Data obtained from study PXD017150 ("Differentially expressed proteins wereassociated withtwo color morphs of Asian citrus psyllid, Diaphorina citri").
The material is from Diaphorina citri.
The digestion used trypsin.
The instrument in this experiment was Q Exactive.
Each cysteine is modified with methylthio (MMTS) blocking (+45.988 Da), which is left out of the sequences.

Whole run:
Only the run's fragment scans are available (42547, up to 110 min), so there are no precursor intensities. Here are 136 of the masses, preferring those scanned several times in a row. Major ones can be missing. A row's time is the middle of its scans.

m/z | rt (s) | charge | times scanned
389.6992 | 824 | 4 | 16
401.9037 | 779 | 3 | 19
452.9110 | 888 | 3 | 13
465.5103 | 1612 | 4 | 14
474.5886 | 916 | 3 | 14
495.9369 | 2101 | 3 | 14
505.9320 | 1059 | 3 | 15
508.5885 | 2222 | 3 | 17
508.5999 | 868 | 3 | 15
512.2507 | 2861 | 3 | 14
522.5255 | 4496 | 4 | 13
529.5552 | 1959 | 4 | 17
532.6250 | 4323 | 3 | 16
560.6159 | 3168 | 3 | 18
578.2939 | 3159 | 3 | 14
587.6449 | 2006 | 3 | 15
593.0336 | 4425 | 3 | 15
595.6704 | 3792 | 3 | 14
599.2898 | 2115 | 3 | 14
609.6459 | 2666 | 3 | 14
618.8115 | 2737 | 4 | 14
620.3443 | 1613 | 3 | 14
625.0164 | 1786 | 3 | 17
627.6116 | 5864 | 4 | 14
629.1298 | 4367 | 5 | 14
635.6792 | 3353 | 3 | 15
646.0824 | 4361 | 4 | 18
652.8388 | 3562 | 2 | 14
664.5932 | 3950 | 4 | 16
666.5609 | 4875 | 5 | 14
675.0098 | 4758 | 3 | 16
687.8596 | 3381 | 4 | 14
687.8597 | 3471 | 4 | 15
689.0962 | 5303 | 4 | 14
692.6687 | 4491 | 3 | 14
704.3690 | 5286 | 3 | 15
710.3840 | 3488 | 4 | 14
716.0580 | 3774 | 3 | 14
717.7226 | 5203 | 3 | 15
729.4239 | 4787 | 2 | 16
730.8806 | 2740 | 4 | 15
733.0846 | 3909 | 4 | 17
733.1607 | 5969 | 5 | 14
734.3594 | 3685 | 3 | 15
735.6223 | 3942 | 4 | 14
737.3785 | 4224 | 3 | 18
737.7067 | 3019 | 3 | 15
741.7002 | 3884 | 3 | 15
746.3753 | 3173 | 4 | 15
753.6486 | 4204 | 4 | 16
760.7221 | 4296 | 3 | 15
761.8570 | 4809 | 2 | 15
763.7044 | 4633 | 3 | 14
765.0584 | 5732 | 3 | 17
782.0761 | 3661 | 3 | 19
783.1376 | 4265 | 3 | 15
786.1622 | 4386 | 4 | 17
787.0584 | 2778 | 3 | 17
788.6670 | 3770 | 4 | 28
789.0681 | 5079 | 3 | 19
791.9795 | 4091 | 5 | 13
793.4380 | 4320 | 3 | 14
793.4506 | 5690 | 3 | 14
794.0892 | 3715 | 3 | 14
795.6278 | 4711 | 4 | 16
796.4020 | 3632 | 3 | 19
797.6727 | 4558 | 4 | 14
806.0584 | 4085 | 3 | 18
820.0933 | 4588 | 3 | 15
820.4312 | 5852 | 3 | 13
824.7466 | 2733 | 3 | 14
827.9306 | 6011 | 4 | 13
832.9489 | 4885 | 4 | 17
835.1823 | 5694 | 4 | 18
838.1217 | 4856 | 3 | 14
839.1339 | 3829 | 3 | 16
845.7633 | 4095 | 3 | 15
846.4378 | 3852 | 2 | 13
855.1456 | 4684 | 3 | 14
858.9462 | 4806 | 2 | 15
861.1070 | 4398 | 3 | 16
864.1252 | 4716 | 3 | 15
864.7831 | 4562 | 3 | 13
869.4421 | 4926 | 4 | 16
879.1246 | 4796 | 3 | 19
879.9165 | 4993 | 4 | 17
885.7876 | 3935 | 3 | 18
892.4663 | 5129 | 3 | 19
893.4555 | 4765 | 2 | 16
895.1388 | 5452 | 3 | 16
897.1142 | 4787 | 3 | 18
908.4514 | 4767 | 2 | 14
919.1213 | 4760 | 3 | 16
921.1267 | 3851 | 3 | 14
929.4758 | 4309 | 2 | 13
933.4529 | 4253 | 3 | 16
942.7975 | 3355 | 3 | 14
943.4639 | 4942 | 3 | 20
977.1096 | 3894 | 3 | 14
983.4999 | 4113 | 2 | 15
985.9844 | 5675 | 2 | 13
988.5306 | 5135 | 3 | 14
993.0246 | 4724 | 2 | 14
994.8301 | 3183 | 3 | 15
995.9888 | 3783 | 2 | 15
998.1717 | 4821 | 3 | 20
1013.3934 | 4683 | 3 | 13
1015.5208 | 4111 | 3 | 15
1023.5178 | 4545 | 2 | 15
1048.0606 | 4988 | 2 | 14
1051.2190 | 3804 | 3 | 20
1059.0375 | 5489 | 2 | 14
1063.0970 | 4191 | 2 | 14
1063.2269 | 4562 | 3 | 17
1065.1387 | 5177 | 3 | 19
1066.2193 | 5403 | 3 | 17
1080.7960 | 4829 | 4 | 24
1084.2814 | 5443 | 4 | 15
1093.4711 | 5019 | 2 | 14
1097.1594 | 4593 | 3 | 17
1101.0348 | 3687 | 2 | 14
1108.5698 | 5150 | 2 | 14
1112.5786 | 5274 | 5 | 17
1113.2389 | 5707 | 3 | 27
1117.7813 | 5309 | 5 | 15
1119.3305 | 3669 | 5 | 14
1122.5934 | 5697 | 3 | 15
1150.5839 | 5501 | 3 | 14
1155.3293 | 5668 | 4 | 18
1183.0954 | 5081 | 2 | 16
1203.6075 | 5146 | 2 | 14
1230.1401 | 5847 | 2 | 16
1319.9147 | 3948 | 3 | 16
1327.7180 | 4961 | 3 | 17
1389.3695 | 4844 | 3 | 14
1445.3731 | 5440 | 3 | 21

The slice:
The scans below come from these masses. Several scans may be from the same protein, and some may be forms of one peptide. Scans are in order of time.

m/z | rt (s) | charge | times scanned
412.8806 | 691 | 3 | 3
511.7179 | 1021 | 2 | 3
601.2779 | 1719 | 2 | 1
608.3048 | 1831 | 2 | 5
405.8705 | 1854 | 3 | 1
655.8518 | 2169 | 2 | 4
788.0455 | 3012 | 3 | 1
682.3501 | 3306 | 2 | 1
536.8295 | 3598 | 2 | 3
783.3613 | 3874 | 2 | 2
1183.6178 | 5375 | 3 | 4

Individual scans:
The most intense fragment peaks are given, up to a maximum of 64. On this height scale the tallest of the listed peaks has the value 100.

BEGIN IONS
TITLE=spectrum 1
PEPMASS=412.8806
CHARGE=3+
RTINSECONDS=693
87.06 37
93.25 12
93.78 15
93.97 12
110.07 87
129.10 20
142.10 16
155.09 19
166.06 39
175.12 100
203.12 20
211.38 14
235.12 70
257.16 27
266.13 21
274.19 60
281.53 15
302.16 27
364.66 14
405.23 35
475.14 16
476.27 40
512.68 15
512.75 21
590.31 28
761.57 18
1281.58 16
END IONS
Peaks accounted for: y1 +R = 175.12 | y2 +V = 274.19 | y3 +M = 405.23 | y3 2+ = 203.12 | y4 +A = 476.27 | y5 +N = 590.31 | y2-NH3 = 257.16 | int. PH = 235.12 | int. HQ = 266.13 | Imm-N = 87.06 | Imm-H = 110.07
Proposed sequence: VPHQNANAMVR, probability 99%

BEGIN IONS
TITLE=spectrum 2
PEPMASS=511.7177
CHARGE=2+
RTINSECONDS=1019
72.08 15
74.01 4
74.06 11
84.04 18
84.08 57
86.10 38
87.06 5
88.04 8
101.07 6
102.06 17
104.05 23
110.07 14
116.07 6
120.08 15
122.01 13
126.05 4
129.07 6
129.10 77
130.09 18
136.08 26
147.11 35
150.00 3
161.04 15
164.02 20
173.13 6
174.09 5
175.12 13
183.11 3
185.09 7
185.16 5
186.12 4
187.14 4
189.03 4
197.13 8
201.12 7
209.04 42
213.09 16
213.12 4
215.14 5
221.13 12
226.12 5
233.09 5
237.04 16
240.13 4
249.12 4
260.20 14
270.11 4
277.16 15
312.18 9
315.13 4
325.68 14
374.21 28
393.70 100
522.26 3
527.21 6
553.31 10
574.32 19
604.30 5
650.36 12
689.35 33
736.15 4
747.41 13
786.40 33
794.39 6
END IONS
Peaks accounted for: y1 +K = 147.11 | y2 +L = 260.20 | y5 +GQE = 574.32 | y6 +D = 689.35 | y7 +P = 786.40 | y7 2+ = 393.70 | b2 +CS = 237.04 | y1-H2O = 129.10 | y1-NH3 = 130.09 | a1 = 122.01 | a2 = 209.04 | int. PDG = 270.11 | int. GQE = 315.13 | int. PDGQE = 527.21 | Imm-E-H2O = 84.04 | Imm-K-NH3 = 84.08 | Imm-L/I = 86.10 | Imm-D = 88.04 | Imm-Q = 101.07 | Imm-E = 102.06
Proposed sequence: CSPDGQELK, probability 99%

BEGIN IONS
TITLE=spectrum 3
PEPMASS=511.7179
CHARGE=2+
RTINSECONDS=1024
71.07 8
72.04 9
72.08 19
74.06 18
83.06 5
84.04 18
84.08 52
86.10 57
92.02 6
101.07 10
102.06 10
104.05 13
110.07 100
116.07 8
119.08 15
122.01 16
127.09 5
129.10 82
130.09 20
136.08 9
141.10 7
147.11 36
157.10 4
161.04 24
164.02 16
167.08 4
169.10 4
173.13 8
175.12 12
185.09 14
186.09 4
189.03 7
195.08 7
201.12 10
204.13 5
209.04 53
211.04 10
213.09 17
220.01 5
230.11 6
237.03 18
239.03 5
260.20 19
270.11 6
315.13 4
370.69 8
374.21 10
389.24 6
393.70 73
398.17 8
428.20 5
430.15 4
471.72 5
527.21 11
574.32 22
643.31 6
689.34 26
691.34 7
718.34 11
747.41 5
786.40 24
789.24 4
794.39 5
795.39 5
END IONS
The same precursor as scan 2 and at about the same time. The peaks in common include scan 2's b2, y1, y2, y5, y6, y7 and y7 2+.
Peaks accounted for: y1 +K = 147.11 | y2 +L = 260.20 | y3 +E = 389.24 | y5 +GQ = 574.32 | y6 +D = 689.34 | y7 +P = 786.40 | y7 2+ = 393.70 | b2 +CS = 237.03 | y1-H2O = 129.10 | y1-NH3 = 130.09 | a1 = 122.01 | a2 = 209.04 | int. PDG = 270.11 | int. GQE = 315.13 | int. PDGQ = 398.17 | int. DGQE = 430.15 | int. PDGQE = 527.21 | Imm-E-H2O = 84.04 | Imm-K-NH3 = 84.08 | Imm-L/I = 86.10 | Imm-Q = 101.07 | Imm-E = 102.06
Proposed sequence: CSPDGQELK, probability 99%

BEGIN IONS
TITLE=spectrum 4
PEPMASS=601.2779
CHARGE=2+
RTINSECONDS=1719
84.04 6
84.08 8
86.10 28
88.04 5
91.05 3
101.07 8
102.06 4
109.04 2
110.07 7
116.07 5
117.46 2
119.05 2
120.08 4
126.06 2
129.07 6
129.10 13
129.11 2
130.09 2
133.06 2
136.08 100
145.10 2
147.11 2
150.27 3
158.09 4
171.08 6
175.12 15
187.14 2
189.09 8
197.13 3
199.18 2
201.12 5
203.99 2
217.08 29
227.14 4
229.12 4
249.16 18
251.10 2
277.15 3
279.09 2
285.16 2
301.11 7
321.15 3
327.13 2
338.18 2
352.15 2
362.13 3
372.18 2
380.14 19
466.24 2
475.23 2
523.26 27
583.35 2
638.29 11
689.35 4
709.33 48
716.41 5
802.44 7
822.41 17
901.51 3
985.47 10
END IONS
Peaks accounted for: y1 +R = 175.12 | y2 +Y = 338.18 | y4 +AG = 466.24 | y5 +G = 523.26 | y6 +D = 638.29 | y7 +A = 709.33 | y8 +I = 822.41 | y9 +Y = 985.47 | b2 +TD = 217.08 | b3 +Y = 380.14 | y1-NH3 = 158.09 | y2-NH3 = 321.15 | b3-H2O = 362.13 | a2 = 189.09 | a3 = 352.15 | int. GA-CO = 101.07 | int. GA = 129.07 | int. YI-CO = 249.16 | int. YI = 277.15 | int. DGAG = 301.11 | Imm-L/I = 86.10 | Imm-D = 88.04 | Imm-Y = 136.08
Proposed sequence: TDYIADGAGYR, probability 99%

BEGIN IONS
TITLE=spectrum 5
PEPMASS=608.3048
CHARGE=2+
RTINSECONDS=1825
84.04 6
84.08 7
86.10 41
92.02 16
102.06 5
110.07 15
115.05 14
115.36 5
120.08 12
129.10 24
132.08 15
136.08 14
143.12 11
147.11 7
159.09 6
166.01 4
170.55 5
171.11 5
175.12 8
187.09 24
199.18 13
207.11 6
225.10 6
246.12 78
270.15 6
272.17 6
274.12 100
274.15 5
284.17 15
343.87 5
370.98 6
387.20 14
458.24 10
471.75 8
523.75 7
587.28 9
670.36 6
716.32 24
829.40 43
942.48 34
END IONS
Peaks accounted for: y1 +K = 147.11 | y2 +H = 284.17 | y4 +SS = 458.24 | y5 +E = 587.28 | y6 +E = 716.32 | y7 +L = 829.40 | y8 +L = 942.48 | y8 2+ = 471.75 | b2 +SW = 274.12 | b3 +L = 387.20 | y1-H2O = 129.10 | a2 = 246.12 | int. SH = 225.10 | Imm-E-H2O = 84.04 | Imm-K-NH3 = 84.08 | Imm-L/I = 86.10 | Imm-E = 102.06 | Imm-H = 110.07 | Imm-W = 159.09
Proposed sequence: SWLLEESSHK, probability 99%

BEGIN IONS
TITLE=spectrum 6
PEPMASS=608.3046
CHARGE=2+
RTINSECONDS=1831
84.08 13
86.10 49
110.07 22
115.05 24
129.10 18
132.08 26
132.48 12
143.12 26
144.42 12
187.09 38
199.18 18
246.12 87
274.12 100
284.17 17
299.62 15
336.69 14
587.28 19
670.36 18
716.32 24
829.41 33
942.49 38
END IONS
Same precursor as scan 5 and at about the same time. Shared peaks include that scan's b2, y2, y5, y6, y7 and y8.
Peaks accounted for: y2 +HK = 284.17 | y5 +ESS = 587.28 | y6 +E = 716.32 | y7 +L = 829.41 | y8 +L = 942.49 | b2 +SW = 274.12 | y1-H2O = 129.10 | a2 = 246.12 | Imm-K-NH3 = 84.08 | Imm-L/I = 86.10 | Imm-H = 110.07
Proposed sequence: SWLLEESSHK, probability 99%

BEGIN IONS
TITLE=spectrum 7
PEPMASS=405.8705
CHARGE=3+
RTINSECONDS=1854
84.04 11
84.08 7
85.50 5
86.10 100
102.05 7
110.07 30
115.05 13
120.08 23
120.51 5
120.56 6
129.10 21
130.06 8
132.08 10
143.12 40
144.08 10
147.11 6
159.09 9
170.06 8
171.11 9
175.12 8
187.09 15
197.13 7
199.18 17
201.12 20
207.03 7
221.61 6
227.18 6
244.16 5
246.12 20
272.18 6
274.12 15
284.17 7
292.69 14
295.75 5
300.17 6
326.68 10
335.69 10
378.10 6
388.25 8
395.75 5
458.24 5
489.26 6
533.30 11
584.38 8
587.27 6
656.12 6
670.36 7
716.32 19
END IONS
Same neutral mass as scan 6, at another charge and at about the same time. Recurring here: scan 6's b2, y2 and y6.
Peaks accounted for: y1 +K = 147.11 | y2 +H = 284.17 | y4 +SS = 458.24 | y6 +EE = 716.32 | b2 +SW = 274.12 | y1-H2O = 129.10 | a2 = 246.12 | Imm-E-H2O = 84.04 | Imm-K-NH3 = 84.08 | Imm-L/I = 86.10 | Imm-E = 102.05 | Imm-H = 110.07 | Imm-W = 159.09
Proposed sequence: SWLLEESSHK, probability 98%

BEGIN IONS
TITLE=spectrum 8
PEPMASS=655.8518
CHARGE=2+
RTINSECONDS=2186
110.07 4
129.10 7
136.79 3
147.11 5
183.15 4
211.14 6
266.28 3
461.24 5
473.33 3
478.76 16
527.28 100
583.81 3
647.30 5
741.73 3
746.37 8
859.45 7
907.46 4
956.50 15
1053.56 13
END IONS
Peaks accounted for: y1 +K = 147.11 | y5 = 461.24 | y7 +AD = 647.30 | y8 +V = 746.37 | y9 +L = 859.45 | y10 +P = 956.50 | y10 2+ = 478.76 | y11 +P = 1053.56 | y11 2+ = 527.28 | y12 2+ +I = 583.81 | y1-H2O = 129.10 | int. IP-CO = 183.15 | int. IP = 211.14
Proposed sequence: SGIPPLVADGAGEK, probability 99%

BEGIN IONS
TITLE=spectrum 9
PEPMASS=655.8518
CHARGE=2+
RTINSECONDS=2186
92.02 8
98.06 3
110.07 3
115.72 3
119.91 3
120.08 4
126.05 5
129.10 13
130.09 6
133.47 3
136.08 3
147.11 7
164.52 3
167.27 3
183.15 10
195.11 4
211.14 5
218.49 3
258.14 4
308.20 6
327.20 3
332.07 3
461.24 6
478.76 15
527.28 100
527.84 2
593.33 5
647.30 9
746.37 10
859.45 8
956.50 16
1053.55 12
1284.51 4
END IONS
The same precursor as scan 8 and at about the same time. Shared peaks include that scan's y5, y7, y8, y9, y10, y10 2+, y11 and y11 2+.
Peaks accounted for: y1 +K = 147.11 | y5 = 461.24 | y7 +AD = 647.30 | y8 +V = 746.37 | y9 +L = 859.45 | y10 +P = 956.50 | y10 2+ = 478.76 | y11 +P = 1053.55 | y11 2+ = 527.28 | b3 +SGI = 258.14 | y1-H2O = 129.10 | y1-NH3 = 130.09 | int. IP-CO = 183.15 | int. PP = 195.11 | int. IP = 211.14 | int. IPP = 308.20 | int. PPLVAD = 593.33
Proposed sequence: SGIPPLVADGAGEK, probability 99%

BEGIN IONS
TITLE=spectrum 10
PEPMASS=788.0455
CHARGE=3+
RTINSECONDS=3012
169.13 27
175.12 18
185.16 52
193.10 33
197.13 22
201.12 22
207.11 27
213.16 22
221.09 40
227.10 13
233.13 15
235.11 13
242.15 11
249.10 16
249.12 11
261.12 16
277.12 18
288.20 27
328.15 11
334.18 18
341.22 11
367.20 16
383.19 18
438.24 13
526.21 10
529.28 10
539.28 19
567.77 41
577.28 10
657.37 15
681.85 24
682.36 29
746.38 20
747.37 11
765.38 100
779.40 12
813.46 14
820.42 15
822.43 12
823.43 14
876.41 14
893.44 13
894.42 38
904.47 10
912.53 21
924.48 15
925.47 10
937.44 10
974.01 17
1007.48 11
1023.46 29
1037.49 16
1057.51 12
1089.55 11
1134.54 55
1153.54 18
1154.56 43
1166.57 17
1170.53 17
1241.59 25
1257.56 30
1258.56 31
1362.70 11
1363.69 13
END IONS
Peaks accounted for: y3 +GYK = 367.20 | y4 +A = 438.24 | y5 +T = 539.28 | y7 +PE = 765.38 | y7 2+ = 383.19 | y8 +E = 894.42 | y9 +E = 1023.46 | y10 +F = 1170.53 | y11 +S = 1257.56 | b7 = 820.42 | y7-H2O = 747.37 | y8-H2O = 876.41 | int. PET = 328.15 | int. VSF = 334.18 | y11 13C = 1258.56
Proposed sequence: LKQEYGTWVSFEEPETAGYK, probability 90%

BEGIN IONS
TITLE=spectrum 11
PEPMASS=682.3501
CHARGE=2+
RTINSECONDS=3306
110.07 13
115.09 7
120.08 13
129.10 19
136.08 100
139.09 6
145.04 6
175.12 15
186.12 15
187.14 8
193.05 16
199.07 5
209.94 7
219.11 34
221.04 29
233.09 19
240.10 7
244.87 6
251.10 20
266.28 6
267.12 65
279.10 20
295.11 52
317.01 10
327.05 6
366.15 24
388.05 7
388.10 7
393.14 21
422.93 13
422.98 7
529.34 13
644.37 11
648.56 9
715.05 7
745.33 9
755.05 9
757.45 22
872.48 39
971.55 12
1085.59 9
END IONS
Peaks accounted for: y1 +R = 175.12 | y4 +QIL = 529.34 | y5 +D = 644.37 | y6 +L = 757.45 | y7 +D = 872.48 | y8 +V = 971.55 | y9 +N = 1085.59 | b2 +YD = 279.10 | b3 +N = 393.14 | a2 = 251.10 | Imm-Y = 136.08
Proposed sequence: YDNVDLDQILR, probability 99%

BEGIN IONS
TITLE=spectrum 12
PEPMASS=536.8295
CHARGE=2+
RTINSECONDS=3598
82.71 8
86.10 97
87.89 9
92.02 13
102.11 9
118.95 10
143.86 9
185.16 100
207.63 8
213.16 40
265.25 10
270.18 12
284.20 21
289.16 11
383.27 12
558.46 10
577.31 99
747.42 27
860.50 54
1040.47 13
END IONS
Peaks accounted for: y5 = 577.31 | y5 2+ = 289.16 | y7 +GI = 747.42 | y8 +L = 860.50 | b2 +LV = 213.16 | b4 +LG = 383.27 | a2 = 185.16 | int. VLG = 270.18 | int. LGI = 284.20 | Imm-L/I = 86.10
Proposed sequence: LVLGIPTFGR, probability 90%

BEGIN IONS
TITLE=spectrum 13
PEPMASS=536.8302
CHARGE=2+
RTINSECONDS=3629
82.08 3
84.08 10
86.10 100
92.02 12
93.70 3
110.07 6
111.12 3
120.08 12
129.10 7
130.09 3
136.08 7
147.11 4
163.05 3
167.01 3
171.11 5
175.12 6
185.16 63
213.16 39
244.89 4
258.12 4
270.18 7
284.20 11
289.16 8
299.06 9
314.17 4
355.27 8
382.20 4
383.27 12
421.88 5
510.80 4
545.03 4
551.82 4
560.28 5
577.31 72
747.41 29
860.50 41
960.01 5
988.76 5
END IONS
The same precursor as scan 12. Shared peaks include that scan's b2, b4, y5, y5 2+, y7 and y8.
Peaks accounted for: y1 +R = 175.12 | y5 = 577.31 | y5 2+ = 289.16 | y7 +GI = 747.41 | y8 +L = 860.50 | b2 +LV = 213.16 | b4 +LG = 383.27 | y5-NH3 = 560.28 | a2 = 185.16 | a4 = 355.27 | int. LG = 171.11 | int. VLG = 270.18 | int. LGI = 284.20 | Imm-L/I = 86.10 | Imm-F = 120.08
Proposed sequence: LVLGIPTFGR, probability 99%

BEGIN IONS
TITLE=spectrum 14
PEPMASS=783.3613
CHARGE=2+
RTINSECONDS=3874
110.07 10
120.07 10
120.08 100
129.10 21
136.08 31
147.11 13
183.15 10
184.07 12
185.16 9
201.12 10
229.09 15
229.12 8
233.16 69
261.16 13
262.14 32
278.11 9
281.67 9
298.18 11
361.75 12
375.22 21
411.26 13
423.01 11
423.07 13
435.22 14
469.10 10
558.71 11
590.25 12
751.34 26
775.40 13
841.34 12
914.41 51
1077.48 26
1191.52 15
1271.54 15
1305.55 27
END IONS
Peaks accounted for: y1 +K = 147.11 | y2 +D = 262.14 | y3 +L = 375.22 | y6 +NCL = 751.34 | y7 +Y = 914.41 | y8 +Y = 1077.48 | y10 +NN = 1305.55 | b2 +LF = 261.16 | b9 = 1191.52 | y1-H2O = 129.10 | a2 = 233.16 | int. LD-CO = 201.12 | int. NN = 229.09 | int. LD = 229.12 | int. NY = 278.11 | Imm-F = 120.08 | Imm-Y = 136.08
Proposed sequence: LFNNYYNCLLDK, probability 99%

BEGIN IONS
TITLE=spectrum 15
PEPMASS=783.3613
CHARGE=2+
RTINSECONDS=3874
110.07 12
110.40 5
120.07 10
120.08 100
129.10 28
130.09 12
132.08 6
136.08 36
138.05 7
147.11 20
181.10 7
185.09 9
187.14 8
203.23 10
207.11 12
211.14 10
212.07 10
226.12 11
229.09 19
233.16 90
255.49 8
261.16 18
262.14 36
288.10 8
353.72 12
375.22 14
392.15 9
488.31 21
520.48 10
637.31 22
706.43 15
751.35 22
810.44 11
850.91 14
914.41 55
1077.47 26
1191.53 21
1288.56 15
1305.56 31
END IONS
Same precursor as scan 14 and at about the same time. Recurring here: that scan's b2, y1, y2, y3, y6, y7, y8 and y10.
Peaks accounted for: y1 +K = 147.11 | y2 +D = 262.14 | y3 +L = 375.22 | y4 +L = 488.31 | y5 +C = 637.31 | y6 +N = 751.35 | y7 +Y = 914.41 | y8 +Y = 1077.47 | y9 +N = 1191.53 | y10 +N = 1305.56 | b2 +LF = 261.16 | y1-H2O = 129.10 | y1-NH3 = 130.09 | a2 = 233.16 | int. NN = 229.09 | int. NNY = 392.15 | Imm-F = 120.08 | Imm-Y = 136.08
Proposed sequence: LFNNYYNCLLDK, probability 99%

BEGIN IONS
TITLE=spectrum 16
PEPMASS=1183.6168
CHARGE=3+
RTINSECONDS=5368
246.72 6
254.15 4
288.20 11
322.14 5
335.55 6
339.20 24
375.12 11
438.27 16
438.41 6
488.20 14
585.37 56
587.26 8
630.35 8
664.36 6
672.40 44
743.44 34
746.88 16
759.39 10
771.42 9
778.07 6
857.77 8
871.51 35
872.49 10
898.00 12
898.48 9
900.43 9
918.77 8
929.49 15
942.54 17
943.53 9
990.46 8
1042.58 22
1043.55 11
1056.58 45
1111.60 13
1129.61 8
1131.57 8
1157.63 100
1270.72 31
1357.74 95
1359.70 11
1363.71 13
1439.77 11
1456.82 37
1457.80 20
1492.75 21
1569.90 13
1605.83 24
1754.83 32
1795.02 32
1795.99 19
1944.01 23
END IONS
Peaks accounted for: y2 +LR = 288.20 | y5 +PSL = 585.37 | y6 +S = 672.40 | y7 +A = 743.44 | y8 +Q = 871.51 | y9 +A = 942.54 | y10 +N = 1056.58 | y11 +T = 1157.63 | y12 +I = 1270.72 | y13 +S = 1357.74 | y14 +V = 1456.82 | y15 +L = 1569.90 | y17 +PQ = 1795.02 | y17 2+ = 898.00 | y18 +C = 1944.01 | b6 = 630.35 | b7 +E = 759.39 | b9 +GL = 929.49 | b10 +L = 1042.58 | b11 +S = 1129.61 | b13 +YA = 1363.71 | b14 +E = 1492.75 | b14 2+ = 746.88 | b15 +I = 1605.83 | b16 +C = 1754.83 | b18 2+ +PQ = 990.46 | y14-NH3 = 1439.77 | b3-H2O = 254.15 | b11-H2O = 1111.60 | b21-NH3 2+ = 1131.57 | int. SYA = 322.14 | int. PQL = 339.20 | int. CPQ = 375.12 | int. PQLV = 438.27 | int. ICPQ = 488.20
Proposed sequence: GTITKEEGLLSYAEICPQLVSITNAQASPSLLR, probability 99%

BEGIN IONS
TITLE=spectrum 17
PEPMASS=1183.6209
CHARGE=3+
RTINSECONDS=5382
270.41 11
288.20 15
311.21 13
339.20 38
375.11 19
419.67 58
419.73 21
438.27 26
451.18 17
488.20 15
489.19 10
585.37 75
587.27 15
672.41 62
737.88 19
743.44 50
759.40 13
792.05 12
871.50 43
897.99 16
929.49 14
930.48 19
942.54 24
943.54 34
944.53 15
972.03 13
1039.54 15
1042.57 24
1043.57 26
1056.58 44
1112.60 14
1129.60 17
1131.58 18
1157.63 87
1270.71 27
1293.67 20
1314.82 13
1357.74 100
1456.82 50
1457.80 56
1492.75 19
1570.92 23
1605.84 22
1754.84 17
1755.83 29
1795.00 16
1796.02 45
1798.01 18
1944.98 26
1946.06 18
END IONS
Same precursor as scan 16 and at about the same time. Shared peaks include scan 16's y9, y10, y11, y12, y13, y14, y17 and y17 2+.
Peaks accounted for: y2 +LR = 288.20 | y5 +PSL = 585.37 | y6 +S = 672.41 | y7 +A = 743.44 | y8 +Q = 871.50 | y9 +A = 942.54 | y10 +N = 1056.58 | y11 +T = 1157.63 | y12 +I = 1270.71 | y13 +S = 1357.74 | y14 +V = 1456.82 | y17 +PQL = 1795.00 | y17 2+ = 897.99 | b7 = 759.40 | b9 +GL = 929.49 | b10 +L = 1042.57 | b11 +S = 1129.60 | b14 +YAE = 1492.75 | b15 +I = 1605.84 | b16 +C = 1754.84 | y10-NH3 = 1039.54 | b14-H2O 2+ = 737.88 | int. PQL = 339.20 | int. CPQ = 375.11 | int. PQLV = 438.27 | int. SYAE = 451.18 | int. ICPQ = 488.20 | b10 13C = 1043.57 | b16 13C = 1755.83
Proposed sequence: GTITKEEGLLSYAEICPQLVSITNAQASPSLLR, probability 99%

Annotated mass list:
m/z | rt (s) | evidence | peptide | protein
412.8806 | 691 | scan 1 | VPHQNANAMVR | Chitinase-like protein EN03 (A0A3Q0JKF3)
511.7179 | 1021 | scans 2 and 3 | CSPDGQELK | CSP8
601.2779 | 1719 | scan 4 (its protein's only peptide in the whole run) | TDYIADGAGYR | Skin secretory protein xP2-like (A0A1S3D799) (rests on one peptide)
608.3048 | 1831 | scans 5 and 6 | SWLLEESSHK | Chitinase-like protein EN03 (A0A3Q0JKF3)
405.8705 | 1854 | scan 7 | SWLLEESSHK | Chitinase-like protein EN03 (A0A3Q0JKF3)
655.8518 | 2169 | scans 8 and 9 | SGIPPLVADGAGEK | Chitinase-like protein EN03 (A0A3Q0JKF3)
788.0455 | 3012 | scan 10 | LKQEYGTWVSFEEPETAGYK | Chitinase-like protein EN03 (A0A3Q0JKF3)
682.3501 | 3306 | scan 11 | YDNVDLDQILR | CSP8
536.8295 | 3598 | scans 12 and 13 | LVLGIPTFGR | Chitinase-like protein EN03 (A0A3Q0JKF3)
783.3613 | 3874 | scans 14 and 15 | LFNNYYNCLLDK | CSP8
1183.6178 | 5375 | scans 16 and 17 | GTITKEEGLLSYAEICPQLVSITNAQASPSLLR | Chitinase-like protein EN03 (A0A3Q0JKF3)

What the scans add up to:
- Scans 1, 5, 6, 7, 8, 9, 10, 12, 13, 16 and 17: 6 peptides of Chitinase-like protein EN03 (LOC103523836, A0A3Q0JKF3). These scans cover residues 266-276, 288-354 and 375-394 of its 436 residues.
- Scans 2, 3, 11, 14 and 15: 3 peptides of Chemosensory protein 8 (CSP8, A0A7T3UZ07). These scans cover residues 31-41, 45-56 and 59-67 of its 136 residues.